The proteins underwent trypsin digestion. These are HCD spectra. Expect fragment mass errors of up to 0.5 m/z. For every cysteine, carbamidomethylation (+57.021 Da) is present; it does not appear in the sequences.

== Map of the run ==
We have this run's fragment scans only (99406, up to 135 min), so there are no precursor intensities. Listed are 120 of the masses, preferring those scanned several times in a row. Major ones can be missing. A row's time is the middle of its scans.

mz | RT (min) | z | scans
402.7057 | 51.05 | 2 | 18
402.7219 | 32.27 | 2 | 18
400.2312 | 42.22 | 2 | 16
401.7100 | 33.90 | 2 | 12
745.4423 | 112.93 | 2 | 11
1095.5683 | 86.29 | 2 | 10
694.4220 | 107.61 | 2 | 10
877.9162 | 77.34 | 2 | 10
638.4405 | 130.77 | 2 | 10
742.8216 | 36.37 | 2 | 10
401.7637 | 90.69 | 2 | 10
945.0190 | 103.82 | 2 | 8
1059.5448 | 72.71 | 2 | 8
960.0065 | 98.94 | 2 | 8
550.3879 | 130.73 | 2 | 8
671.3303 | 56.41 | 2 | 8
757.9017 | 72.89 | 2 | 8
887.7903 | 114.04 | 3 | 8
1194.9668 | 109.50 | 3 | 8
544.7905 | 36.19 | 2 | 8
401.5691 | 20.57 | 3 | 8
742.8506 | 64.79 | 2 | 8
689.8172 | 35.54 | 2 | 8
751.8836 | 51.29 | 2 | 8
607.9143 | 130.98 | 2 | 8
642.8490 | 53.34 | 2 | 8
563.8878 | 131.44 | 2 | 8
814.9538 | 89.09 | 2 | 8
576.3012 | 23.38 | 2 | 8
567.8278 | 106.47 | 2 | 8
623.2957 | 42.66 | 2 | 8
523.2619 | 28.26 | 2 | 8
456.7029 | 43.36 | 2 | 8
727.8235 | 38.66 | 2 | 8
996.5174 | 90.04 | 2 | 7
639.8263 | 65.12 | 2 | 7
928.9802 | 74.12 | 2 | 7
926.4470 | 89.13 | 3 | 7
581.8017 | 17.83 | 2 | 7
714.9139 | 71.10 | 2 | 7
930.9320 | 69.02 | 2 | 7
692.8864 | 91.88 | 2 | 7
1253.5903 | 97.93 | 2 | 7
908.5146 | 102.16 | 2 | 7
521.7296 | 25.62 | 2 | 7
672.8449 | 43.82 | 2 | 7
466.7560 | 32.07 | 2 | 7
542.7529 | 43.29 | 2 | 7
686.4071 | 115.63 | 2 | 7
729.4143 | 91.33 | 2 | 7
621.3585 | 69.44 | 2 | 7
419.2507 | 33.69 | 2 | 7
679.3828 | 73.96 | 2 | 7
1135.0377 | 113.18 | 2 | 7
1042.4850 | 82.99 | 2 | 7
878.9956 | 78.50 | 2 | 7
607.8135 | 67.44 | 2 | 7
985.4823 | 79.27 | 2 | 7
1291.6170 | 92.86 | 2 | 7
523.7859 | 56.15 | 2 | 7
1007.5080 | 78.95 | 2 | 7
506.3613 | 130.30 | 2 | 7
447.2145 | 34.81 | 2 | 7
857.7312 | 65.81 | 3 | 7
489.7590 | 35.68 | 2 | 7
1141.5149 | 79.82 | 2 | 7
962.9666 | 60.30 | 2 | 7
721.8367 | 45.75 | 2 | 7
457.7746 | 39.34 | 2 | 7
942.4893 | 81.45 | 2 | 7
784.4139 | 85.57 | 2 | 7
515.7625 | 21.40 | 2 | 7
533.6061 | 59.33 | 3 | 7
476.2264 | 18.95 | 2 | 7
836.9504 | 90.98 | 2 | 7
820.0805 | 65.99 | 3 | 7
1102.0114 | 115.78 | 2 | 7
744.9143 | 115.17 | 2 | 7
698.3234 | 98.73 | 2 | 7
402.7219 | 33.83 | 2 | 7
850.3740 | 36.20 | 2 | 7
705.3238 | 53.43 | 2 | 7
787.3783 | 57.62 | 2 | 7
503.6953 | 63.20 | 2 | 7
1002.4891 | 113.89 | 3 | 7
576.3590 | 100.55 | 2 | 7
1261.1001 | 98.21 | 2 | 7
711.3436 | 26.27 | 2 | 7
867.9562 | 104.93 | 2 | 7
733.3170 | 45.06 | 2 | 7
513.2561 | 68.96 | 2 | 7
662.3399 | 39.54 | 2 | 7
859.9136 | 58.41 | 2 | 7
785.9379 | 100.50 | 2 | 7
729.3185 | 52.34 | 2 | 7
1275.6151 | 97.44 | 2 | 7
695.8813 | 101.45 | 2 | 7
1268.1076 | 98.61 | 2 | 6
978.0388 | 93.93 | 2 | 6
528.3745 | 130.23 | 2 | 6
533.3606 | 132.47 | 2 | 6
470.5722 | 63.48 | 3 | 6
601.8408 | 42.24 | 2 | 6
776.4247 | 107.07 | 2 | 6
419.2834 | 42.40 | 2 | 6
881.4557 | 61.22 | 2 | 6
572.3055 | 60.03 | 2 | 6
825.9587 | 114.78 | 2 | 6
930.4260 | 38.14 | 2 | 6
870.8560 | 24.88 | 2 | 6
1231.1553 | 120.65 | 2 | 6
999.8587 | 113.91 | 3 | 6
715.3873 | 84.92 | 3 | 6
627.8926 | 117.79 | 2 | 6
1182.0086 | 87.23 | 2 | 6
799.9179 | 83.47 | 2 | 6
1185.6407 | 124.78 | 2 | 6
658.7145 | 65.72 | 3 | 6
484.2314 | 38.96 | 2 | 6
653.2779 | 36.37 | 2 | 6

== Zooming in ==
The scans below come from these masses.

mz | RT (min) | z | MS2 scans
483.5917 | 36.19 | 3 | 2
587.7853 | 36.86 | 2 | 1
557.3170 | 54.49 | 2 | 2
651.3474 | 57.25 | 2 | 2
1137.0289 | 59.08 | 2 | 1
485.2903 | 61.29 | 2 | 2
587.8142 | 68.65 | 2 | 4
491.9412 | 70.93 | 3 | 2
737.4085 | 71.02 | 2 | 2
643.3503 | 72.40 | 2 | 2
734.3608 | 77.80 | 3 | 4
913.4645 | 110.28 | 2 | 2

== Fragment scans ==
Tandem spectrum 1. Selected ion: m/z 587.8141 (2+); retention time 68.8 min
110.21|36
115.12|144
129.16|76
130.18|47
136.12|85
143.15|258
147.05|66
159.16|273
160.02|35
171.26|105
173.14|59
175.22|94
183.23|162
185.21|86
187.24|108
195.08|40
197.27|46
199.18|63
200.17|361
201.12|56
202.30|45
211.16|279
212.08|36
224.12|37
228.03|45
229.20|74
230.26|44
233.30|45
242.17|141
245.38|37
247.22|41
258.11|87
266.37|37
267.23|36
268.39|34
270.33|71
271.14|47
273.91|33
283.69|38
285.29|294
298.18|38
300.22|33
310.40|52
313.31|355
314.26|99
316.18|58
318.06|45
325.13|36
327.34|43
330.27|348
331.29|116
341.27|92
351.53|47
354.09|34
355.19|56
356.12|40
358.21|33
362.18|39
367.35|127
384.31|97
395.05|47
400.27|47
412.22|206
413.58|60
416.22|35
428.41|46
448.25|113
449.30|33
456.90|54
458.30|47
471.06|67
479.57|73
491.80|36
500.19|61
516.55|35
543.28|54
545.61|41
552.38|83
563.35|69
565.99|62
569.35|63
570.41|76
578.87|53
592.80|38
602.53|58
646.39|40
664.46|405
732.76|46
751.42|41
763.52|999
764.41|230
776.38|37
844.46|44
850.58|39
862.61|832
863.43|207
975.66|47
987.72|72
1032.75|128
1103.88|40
Putative peptide: AAGLVVTDWSR
Certainty: confident
Interpreted peaks:
- 115.12: a2
- 143.15: b2
- 159.16: Imm-W
- 175.22: y1
- 200.17: b3
- 285.29: a4
- 313.31: b4
- 384.31: a5
- 412.22: b5
- 448.25: y3
- 449.30: y3 isotope
- 552.38: y10^2
- 563.35: y4
- 646.39: y5-H2O
- 664.46: y5
- 763.52: y6
- 764.41: y6 isotope
- 844.46: y7-H2O
- 862.61: y7
- 863.43: y7 isotope
- 975.66: y8
- 1032.75: y9

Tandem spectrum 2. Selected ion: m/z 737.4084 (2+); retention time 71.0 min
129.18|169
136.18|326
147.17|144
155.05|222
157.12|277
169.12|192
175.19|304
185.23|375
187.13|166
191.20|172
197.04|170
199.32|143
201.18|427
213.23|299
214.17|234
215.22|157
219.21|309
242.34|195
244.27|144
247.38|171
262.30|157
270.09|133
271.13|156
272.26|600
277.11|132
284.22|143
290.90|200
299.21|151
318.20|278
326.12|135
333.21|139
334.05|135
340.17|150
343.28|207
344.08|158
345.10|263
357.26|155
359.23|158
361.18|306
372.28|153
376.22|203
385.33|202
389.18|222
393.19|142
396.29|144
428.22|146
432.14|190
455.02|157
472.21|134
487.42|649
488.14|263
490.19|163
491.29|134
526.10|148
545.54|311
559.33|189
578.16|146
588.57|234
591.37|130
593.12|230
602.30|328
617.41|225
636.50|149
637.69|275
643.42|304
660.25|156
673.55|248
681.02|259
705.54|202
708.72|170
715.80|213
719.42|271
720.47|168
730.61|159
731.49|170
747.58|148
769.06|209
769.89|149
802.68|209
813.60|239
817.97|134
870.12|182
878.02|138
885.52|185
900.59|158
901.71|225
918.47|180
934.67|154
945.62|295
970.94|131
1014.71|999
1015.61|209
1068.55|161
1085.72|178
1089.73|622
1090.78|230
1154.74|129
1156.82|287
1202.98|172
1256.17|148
Putative peptide: SLAICTLLDKPSR
Certainty: confident
Interpreted peaks:
- 175.19: y1
- 201.18: b2
- 244.27: a3 or y2-H2O
- 262.30: y2
- 272.26: b3
- 359.23: y3
- 385.33: b4
- 487.42: y4
- 545.54: y9^2
- 602.30: y5
- 1089.73: y9
- 1090.78: y9 isotope

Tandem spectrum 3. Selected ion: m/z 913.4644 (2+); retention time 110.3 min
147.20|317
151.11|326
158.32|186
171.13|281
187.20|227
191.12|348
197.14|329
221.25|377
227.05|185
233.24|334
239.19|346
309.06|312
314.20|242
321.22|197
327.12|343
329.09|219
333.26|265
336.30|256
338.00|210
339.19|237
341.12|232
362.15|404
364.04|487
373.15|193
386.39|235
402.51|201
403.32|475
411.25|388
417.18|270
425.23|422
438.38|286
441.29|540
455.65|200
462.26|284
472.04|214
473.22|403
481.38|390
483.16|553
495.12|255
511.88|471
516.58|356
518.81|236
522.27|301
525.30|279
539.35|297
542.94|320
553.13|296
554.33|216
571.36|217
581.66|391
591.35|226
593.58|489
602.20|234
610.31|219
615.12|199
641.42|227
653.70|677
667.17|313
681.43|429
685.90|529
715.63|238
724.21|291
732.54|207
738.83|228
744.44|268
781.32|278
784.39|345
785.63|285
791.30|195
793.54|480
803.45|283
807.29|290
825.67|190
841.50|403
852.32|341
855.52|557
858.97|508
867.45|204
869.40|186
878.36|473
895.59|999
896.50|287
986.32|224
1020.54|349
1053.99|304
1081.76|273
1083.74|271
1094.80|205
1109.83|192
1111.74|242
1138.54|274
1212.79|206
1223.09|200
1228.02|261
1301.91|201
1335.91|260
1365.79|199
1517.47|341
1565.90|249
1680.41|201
Putative peptide: no peptide assigned

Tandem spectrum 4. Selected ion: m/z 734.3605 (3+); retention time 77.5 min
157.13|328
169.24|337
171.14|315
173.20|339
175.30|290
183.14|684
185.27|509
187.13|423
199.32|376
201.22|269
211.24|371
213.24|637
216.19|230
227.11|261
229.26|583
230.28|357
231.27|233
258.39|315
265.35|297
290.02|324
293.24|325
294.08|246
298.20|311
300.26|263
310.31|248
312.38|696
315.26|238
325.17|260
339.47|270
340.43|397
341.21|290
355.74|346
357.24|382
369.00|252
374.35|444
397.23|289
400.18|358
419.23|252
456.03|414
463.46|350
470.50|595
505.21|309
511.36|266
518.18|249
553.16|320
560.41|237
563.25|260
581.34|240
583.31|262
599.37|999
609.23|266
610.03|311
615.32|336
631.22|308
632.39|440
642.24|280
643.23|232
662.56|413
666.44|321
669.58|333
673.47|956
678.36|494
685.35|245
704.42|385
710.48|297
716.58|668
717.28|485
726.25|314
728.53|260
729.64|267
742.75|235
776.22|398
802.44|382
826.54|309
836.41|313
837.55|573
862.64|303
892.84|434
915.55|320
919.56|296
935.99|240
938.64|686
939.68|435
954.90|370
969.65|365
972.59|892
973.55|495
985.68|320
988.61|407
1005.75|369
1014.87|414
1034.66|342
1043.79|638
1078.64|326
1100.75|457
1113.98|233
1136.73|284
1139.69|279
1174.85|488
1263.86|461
Putative peptide: not identified

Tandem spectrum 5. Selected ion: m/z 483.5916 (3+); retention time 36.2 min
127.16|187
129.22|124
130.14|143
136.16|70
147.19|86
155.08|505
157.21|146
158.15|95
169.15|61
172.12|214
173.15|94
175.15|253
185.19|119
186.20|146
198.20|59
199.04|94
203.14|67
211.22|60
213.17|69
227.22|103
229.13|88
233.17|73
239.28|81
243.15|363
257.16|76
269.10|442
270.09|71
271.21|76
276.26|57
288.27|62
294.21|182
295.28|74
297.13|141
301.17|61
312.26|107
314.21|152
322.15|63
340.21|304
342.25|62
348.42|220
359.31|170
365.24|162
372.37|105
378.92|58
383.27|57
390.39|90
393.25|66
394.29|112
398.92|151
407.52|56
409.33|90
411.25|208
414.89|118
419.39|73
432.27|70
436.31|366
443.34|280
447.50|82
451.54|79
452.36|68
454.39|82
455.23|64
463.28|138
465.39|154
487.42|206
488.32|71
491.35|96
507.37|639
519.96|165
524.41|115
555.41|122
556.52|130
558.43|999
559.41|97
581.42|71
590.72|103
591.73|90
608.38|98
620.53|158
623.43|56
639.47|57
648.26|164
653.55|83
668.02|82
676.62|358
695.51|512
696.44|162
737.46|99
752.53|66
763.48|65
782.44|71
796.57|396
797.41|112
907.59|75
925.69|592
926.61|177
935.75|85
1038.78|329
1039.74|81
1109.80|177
Putative peptide: PGNAALETHAQALR
Certainty: confident
Interpreted peaks:
- 127.16: a2
- 155.08: b2
- 157.21: y1-H2O
- 175.15: y1
- 269.10: b3
- 271.21: y2-NH3
- 288.27: y2
- 312.26: a4
- 322.15: b4-H2O
- 340.21: b4
- 342.25: y3-NH3
- 348.42: y6^2
- 359.31: y3
- 383.27: a5
- 393.25: b5-H2O
- 394.29: b5-NH3 or y11^3
- 398.92: y7^2
- 411.25: b5
- 463.28: y8^2
- 487.42: y4
- 488.32: y4 isotope
- 507.37: b6-NH3
- 519.96: y9^2
- 524.41: b6
- 555.41: y10^2
- 558.43: y5
- 559.41: y5 isotope
- 581.42: b12^2
- 648.26: y12^2
- 653.55: b7
- 676.62: y13^2
- 695.51: y6
- 696.44: y6 isotope
- 796.57: y7
- 797.41: y7 isotope
- 907.59: y8-H2O
- 925.69: y8
- 926.61: y8 isotope
- 1038.78: y9
- 1039.74: y9 isotope
- 1109.80: y10

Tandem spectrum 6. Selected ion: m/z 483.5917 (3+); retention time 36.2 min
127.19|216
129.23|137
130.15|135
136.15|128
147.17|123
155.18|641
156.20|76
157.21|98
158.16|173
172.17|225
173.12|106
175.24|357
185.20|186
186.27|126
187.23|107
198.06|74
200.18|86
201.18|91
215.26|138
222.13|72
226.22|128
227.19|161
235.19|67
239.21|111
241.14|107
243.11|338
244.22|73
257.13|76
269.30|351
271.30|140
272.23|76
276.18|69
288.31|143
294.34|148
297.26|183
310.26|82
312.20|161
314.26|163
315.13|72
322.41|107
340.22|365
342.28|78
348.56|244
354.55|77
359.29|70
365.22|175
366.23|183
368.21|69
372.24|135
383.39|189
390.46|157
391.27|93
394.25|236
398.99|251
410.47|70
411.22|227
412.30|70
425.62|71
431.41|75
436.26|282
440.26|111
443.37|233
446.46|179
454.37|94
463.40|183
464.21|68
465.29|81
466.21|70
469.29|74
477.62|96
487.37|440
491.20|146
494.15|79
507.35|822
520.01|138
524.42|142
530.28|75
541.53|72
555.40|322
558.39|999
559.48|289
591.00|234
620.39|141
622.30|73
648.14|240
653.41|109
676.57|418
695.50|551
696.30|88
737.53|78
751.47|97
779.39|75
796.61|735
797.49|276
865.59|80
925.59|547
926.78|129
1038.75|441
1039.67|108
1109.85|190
Same precursor as scan 5 and at about the same time. Shared peaks include that scan's y7^2, y8, y8^2, y9, y9^2, y10^2, y12^2 and y13^2.
Putative peptide: PGNAALETHAQALR
Certainty: confident
Interpreted peaks:
- 127.19: a2
- 155.18: b2
- 157.21: y1-H2O
- 158.16: y1-NH3
- 175.24: y1
- 241.14: a3
- 269.30: b3
- 271.30: y2-NH3
- 288.31: y2
- 340.22: b4
- 342.28: y3-NH3
- 359.29: y3
- 394.25: b5-NH3
- 398.99: y7^2
- 411.22: b5
- 412.30: b5 isotope
- 446.46: b9^2
- 463.40: y8^2
- 469.29: y4-H2O
- 487.37: y4
- 507.35: b6-NH3
- 520.01: y9^2
- 524.42: b6
- 555.40: y10^2
- 558.39: y5
- 559.48: y5 isotope
- 591.00: y11^2
- 648.14: y12^2
- 653.41: b7
- 676.57: y13^2
- 695.50: y6
- 696.30: y6 isotope
- 737.53: b8-NH3
- 796.61: y7
- 797.49: y7 isotope
- 925.59: y8
- 926.78: y8 isotope
- 1038.75: y9
- 1039.67: y9 isotope

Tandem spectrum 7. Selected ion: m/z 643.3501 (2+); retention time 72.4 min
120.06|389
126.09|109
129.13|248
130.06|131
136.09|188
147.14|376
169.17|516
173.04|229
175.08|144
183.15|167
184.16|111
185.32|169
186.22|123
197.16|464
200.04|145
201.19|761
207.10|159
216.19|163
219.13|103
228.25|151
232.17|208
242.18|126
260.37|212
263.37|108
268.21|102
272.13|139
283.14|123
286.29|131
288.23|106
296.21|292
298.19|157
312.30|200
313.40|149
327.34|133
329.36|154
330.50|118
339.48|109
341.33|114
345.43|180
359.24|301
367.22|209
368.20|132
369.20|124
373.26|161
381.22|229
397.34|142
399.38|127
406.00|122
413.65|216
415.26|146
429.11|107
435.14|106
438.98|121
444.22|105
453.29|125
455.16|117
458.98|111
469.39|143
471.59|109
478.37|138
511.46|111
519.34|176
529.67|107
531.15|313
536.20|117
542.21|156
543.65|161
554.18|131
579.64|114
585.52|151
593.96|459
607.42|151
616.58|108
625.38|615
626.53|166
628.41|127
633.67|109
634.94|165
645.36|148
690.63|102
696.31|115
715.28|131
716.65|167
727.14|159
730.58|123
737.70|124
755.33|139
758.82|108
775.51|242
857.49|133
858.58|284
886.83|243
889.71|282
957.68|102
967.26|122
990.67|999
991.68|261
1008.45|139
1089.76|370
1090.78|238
Putative peptide: VPVTNMLLGEGR
Certainty: confident
Interpreted peaks:
- 169.17: a2
- 175.08: y1
- 197.16: b2
- 232.17: y2
- 268.21: a3
- 296.21: b3
- 397.34: b4
- 511.46: b5
- 531.15: y5
- 593.96: y11^2
- 625.38: b6-NH3
- 626.53: b6-NH3 isotope
- 755.33: b7
- 775.51: y7
- 889.71: y8
- 990.67: y9
- 991.68: y9 isotope
- 1089.76: y10
- 1090.78: y10 isotope

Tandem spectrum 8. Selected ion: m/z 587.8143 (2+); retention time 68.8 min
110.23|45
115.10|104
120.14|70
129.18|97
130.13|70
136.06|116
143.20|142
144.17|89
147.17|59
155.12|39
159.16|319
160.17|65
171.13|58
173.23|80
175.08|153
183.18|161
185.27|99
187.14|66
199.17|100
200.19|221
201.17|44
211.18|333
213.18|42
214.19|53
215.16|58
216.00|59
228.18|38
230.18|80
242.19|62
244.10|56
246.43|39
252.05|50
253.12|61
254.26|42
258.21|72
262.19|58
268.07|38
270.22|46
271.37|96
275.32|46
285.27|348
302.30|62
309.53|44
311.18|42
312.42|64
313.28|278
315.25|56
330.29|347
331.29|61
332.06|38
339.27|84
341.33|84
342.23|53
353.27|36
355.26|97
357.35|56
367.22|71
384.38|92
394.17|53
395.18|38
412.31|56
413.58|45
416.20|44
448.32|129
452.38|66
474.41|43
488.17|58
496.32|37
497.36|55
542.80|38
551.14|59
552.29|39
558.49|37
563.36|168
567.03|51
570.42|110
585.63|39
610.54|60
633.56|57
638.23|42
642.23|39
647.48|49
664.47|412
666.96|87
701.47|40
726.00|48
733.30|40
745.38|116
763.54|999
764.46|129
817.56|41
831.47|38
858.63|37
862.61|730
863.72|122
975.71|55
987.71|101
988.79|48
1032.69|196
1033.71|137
Same precursor as scan 1 and at about the same time. The peaks in common include that scan's y1, y3, y4, y5, y6, y7, y8 and y9.
Putative peptide: AAGLVVTDWSR
Certainty: confident
Interpreted peaks:
- 115.10: a2
- 143.20: b2
- 159.16: Imm-W
- 175.08: y1
- 183.18: b3-NH3
- 200.19: b3
- 262.19: y2
- 285.27: a4
- 313.28: b4
- 384.38: a5
- 412.31: b5
- 448.32: y3
- 563.36: y4
- 664.47: y5
- 745.38: y6-H2O
- 763.54: y6
- 764.46: y6 isotope
- 862.61: y7
- 863.72: y7 isotope
- 975.71: y8
- 1032.69: y9
- 1033.71: y9 isotope

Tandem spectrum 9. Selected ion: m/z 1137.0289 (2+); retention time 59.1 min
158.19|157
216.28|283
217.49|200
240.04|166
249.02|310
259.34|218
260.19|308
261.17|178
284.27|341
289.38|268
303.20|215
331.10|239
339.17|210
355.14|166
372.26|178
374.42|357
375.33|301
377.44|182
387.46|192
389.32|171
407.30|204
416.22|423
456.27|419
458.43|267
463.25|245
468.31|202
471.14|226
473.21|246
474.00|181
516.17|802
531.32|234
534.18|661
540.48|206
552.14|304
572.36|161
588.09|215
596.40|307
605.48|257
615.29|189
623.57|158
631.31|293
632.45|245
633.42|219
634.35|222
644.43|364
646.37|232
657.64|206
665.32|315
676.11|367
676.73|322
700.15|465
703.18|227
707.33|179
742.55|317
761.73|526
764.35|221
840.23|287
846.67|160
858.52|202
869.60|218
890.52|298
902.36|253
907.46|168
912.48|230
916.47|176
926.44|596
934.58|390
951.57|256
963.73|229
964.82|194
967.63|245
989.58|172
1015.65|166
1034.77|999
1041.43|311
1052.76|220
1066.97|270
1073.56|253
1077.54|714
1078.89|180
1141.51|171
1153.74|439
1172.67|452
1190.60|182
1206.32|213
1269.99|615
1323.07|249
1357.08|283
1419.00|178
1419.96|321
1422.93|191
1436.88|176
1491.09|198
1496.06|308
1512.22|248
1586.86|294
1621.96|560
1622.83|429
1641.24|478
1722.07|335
Putative peptide: EFEQVQGGQPHTGTGLSSEVNA picked at isotope +1
Certainty: probable
Interpreted peaks:
- 249.02: a2
- 259.34: b2-H2O
- 303.20: y3
- 516.17: b4-H2O
- 534.18: b4
- 605.48: a5
- 615.29: b5-H2O
- 858.52: b8-NH3
- 916.47: y10-H2O
- 934.58: y10
- 1172.67: y12
- 1269.99: y13
- 1436.88: y15-H2O

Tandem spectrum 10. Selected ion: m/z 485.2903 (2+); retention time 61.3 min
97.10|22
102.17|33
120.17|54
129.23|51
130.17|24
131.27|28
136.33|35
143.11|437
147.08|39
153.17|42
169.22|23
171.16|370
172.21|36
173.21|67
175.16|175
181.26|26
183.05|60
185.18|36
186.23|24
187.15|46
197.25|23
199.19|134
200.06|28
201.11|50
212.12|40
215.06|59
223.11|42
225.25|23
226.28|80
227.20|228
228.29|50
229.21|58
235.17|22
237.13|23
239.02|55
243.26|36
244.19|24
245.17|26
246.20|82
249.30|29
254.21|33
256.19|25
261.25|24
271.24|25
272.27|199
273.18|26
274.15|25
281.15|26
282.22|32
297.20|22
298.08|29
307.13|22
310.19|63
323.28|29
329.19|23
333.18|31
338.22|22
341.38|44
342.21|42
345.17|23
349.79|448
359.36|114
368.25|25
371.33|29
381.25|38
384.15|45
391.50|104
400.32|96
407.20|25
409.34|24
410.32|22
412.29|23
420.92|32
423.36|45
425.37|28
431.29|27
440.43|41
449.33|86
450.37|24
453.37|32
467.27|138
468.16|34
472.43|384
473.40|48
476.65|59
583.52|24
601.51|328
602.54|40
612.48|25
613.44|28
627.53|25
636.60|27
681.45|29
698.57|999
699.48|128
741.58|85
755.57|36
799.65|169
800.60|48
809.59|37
Putative peptide: GLTPEILAR
Certainty: confident
Interpreted peaks:
- 143.11: a2
- 153.17: b2-H2O
- 171.16: b2
- 175.16: y1
- 229.21: y2-NH3
- 246.20: y2
- 254.21: b3-H2O
- 272.27: b3
- 349.79: y6^2
- 359.36: y3
- 391.50: y7-H2O^2
- 400.32: y7^2
- 472.43: y4
- 473.40: y4 isotope
- 601.51: y5
- 602.54: y5 isotope
- 681.45: y6-NH3
- 698.57: y6
- 699.48: y6 isotope
- 799.65: y7
- 800.60: y7 isotope

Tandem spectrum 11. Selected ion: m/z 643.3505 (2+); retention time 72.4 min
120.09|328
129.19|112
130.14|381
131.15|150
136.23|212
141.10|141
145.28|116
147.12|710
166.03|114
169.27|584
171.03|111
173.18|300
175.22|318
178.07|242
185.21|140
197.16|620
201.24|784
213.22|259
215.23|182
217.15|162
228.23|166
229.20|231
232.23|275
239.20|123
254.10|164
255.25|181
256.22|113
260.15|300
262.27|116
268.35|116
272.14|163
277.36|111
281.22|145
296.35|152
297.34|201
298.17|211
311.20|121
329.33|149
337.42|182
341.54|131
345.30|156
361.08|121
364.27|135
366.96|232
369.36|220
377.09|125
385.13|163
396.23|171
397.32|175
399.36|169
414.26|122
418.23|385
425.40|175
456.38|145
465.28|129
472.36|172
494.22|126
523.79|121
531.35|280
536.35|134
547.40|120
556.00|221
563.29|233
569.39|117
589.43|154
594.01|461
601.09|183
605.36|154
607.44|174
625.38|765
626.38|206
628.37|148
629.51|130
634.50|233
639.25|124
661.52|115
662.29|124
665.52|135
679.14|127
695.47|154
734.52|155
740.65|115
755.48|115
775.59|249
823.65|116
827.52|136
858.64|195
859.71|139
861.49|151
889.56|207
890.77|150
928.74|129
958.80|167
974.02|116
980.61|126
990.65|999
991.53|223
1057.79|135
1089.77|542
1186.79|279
The same precursor as scan 7 and at about the same time. The peaks in common include scan 7's y1, y2, y5, y7, y8, y9, y10 and y11^2.
Putative peptide: VPVTNMLLGEGR
Certainty: confident
Interpreted peaks:
- 169.27: a2
- 175.22: y1
- 197.16: b2
- 215.23: y2-NH3
- 232.23: y2
- 268.35: a3
- 296.35: b3
- 361.08: y3
- 369.36: a4
- 397.32: b4
- 418.23: y4
- 494.22: b5-NH3
- 531.35: y5
- 594.01: y11^2
- 625.38: b6-NH3
- 626.38: b6-NH3 isotope
- 634.50: precursor-H2O^2
- 755.48: b7
- 775.59: y7
- 889.56: y8
- 990.65: y9
- 991.53: y9 isotope
- 1089.77: y10
- 1186.79: y11

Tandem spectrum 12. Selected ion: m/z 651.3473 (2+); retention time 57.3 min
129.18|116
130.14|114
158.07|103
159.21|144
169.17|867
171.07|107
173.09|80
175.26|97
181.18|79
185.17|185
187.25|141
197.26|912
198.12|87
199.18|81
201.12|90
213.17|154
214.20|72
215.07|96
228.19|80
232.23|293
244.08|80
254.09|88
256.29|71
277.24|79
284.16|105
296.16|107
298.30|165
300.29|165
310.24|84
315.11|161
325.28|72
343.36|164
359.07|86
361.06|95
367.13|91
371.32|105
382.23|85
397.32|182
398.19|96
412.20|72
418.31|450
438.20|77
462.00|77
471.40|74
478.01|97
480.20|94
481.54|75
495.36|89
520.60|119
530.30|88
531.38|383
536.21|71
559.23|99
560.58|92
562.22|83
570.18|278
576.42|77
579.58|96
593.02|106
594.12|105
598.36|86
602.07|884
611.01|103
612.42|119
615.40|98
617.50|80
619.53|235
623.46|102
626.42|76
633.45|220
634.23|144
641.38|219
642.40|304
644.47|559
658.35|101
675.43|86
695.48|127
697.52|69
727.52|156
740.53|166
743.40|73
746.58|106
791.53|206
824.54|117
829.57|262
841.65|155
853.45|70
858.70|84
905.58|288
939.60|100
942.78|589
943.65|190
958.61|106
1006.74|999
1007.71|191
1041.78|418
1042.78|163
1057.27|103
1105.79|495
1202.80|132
Relative to scan 11, this peptide measures about 15.99 Da heavier. Shared peaks include scan 11's b2, b3, b4, y1, y2, y4 and y5. Shifted by that mass: scan 11's y7 to 791.53, y8 to 905.58, y9 to 1006.74, y10 to 1105.79, y11 to 1202.80.
Putative peptide: VPVTNM(+15.99)LLGEGR
Certainty: confident
Interpreted peaks:
- 169.17: a2
- 175.26: y1
- 197.26: b2
- 232.23: y2
- 296.16: b3
- 397.32: b4
- 418.31: y4
- 531.38: y5
- 602.07: y11^2
- 626.42: y6-H2O
- 641.38: b6-NH3
- 642.40: precursor-H2O^2
- 644.47: y6
- 658.35: b6
- 791.53: y7
- 905.58: y8
- 1006.74: y9
- 1007.71: y9 isotope
- 1105.79: y10
- 1202.80: y11

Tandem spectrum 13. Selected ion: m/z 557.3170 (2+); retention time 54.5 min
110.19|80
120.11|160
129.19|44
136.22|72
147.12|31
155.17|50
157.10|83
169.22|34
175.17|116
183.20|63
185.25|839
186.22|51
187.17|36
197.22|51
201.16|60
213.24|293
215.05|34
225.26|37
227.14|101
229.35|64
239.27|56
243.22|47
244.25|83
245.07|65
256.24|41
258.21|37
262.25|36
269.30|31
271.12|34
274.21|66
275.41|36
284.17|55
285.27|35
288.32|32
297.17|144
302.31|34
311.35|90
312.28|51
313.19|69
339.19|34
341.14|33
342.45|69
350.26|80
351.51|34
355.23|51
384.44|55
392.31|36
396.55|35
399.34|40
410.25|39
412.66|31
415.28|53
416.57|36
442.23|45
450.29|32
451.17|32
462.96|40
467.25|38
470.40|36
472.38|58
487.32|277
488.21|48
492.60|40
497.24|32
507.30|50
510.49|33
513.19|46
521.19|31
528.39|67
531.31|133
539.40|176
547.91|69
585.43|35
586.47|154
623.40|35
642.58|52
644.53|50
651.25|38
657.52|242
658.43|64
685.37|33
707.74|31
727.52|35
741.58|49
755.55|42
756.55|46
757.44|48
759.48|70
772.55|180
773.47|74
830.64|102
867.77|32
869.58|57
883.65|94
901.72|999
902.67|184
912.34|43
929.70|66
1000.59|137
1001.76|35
Putative peptide: AIVADLPGTTR
Certainty: likely
Interpreted peaks:
- 157.10: a2 or y1-H2O
- 175.17: y1
- 185.25: b2
- 256.24: a3
- 284.17: b3
- 355.23: b4
- 470.40: b5
- 531.31: y5
- 644.53: y6
- 759.48: y7
- 830.64: y8

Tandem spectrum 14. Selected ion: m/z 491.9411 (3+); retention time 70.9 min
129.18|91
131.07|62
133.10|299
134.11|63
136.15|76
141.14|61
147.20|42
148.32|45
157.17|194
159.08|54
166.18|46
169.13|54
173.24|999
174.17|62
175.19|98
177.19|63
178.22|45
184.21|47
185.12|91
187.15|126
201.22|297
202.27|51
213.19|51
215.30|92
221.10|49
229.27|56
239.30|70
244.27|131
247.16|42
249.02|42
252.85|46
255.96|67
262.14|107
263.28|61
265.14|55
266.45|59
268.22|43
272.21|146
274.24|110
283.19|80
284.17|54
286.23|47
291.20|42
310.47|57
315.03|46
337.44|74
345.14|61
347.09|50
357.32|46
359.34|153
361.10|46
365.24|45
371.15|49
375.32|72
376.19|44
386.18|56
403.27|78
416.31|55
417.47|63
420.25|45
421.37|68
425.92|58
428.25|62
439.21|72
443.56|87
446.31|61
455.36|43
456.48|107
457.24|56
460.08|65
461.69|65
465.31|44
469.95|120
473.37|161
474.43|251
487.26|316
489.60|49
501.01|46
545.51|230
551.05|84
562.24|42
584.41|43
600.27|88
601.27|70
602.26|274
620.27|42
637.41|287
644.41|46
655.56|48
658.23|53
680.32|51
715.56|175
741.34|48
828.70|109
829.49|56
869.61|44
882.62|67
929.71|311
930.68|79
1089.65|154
Same neutral mass as scan 2, at another charge and at about the same time. The peaks in common include scan 2's b2, b3, y1, y2, y3, y4 and y9.
Putative peptide: SLAICTLLDKPSR
Certainty: confident
Interpreted peaks:
- 157.17: y1-H2O
- 173.24: a2
- 175.19: y1
- 201.22: b2
- 262.14: y2
- 272.21: b3
- 359.34: y3
- 456.48: y8-H2O^2
- 487.26: y4
- 545.51: y9^2 or b5
- 584.41: y5-H2O
- 602.26: y5 or y10^2
- 637.41: y11^2
- 715.56: y6
- 828.70: y7
- 929.71: y8
- 930.68: y8 isotope
- 1089.65: y9

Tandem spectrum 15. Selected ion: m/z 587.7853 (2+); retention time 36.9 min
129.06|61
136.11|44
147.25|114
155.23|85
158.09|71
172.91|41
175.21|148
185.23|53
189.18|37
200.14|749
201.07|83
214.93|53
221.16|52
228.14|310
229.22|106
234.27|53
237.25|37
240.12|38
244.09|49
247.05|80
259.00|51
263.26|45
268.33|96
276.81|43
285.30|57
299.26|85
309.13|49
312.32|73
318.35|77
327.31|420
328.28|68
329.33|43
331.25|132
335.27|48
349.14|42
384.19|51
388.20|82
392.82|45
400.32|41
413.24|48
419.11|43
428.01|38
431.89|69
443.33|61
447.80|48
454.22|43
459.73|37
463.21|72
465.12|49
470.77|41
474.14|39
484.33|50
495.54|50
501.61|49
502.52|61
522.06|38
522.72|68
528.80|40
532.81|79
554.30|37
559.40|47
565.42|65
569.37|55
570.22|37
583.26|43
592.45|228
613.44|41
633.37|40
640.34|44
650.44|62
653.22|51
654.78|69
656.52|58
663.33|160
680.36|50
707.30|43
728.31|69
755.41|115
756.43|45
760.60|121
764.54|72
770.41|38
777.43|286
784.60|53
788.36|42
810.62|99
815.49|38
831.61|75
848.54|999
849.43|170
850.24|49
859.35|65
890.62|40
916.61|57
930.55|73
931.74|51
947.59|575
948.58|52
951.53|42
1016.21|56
Putative peptide: NLVANAEQCR
Certainty: confident
Interpreted peaks:
- 175.21: y1
- 200.14: a2
- 228.14: b2
- 299.26: a3
- 327.31: b3
- 335.27: y2
- 463.21: y3
- 565.42: b6-H2O
- 583.26: b6
- 592.45: y4
- 663.33: y5
- 777.43: y6
- 848.54: y7
- 849.43: y7 isotope
- 930.55: y8-NH3
- 931.74: y8-NH3 isotope
- 947.59: y8
- 948.58: y8 isotope

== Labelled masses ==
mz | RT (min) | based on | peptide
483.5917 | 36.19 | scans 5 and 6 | PGNAALETHAQALR
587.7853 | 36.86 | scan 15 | NLVANAEQCR
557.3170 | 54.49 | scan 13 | AIVADLPGTTR (uncertain)
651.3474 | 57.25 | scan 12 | VPVTNM(+15.99)LLGEGR
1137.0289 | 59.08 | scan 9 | EFEQVQGGQPHTGTGLSSEVNA picked at isotope +1
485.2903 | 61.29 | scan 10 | GLTPEILAR
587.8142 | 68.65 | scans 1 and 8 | AAGLVVTDWSR
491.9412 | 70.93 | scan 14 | SLAICTLLDKPSR
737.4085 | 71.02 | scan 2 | SLAICTLLDKPSR
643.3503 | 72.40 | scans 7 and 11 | VPVTNMLLGEGR
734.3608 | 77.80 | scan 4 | unknown
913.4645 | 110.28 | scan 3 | unknown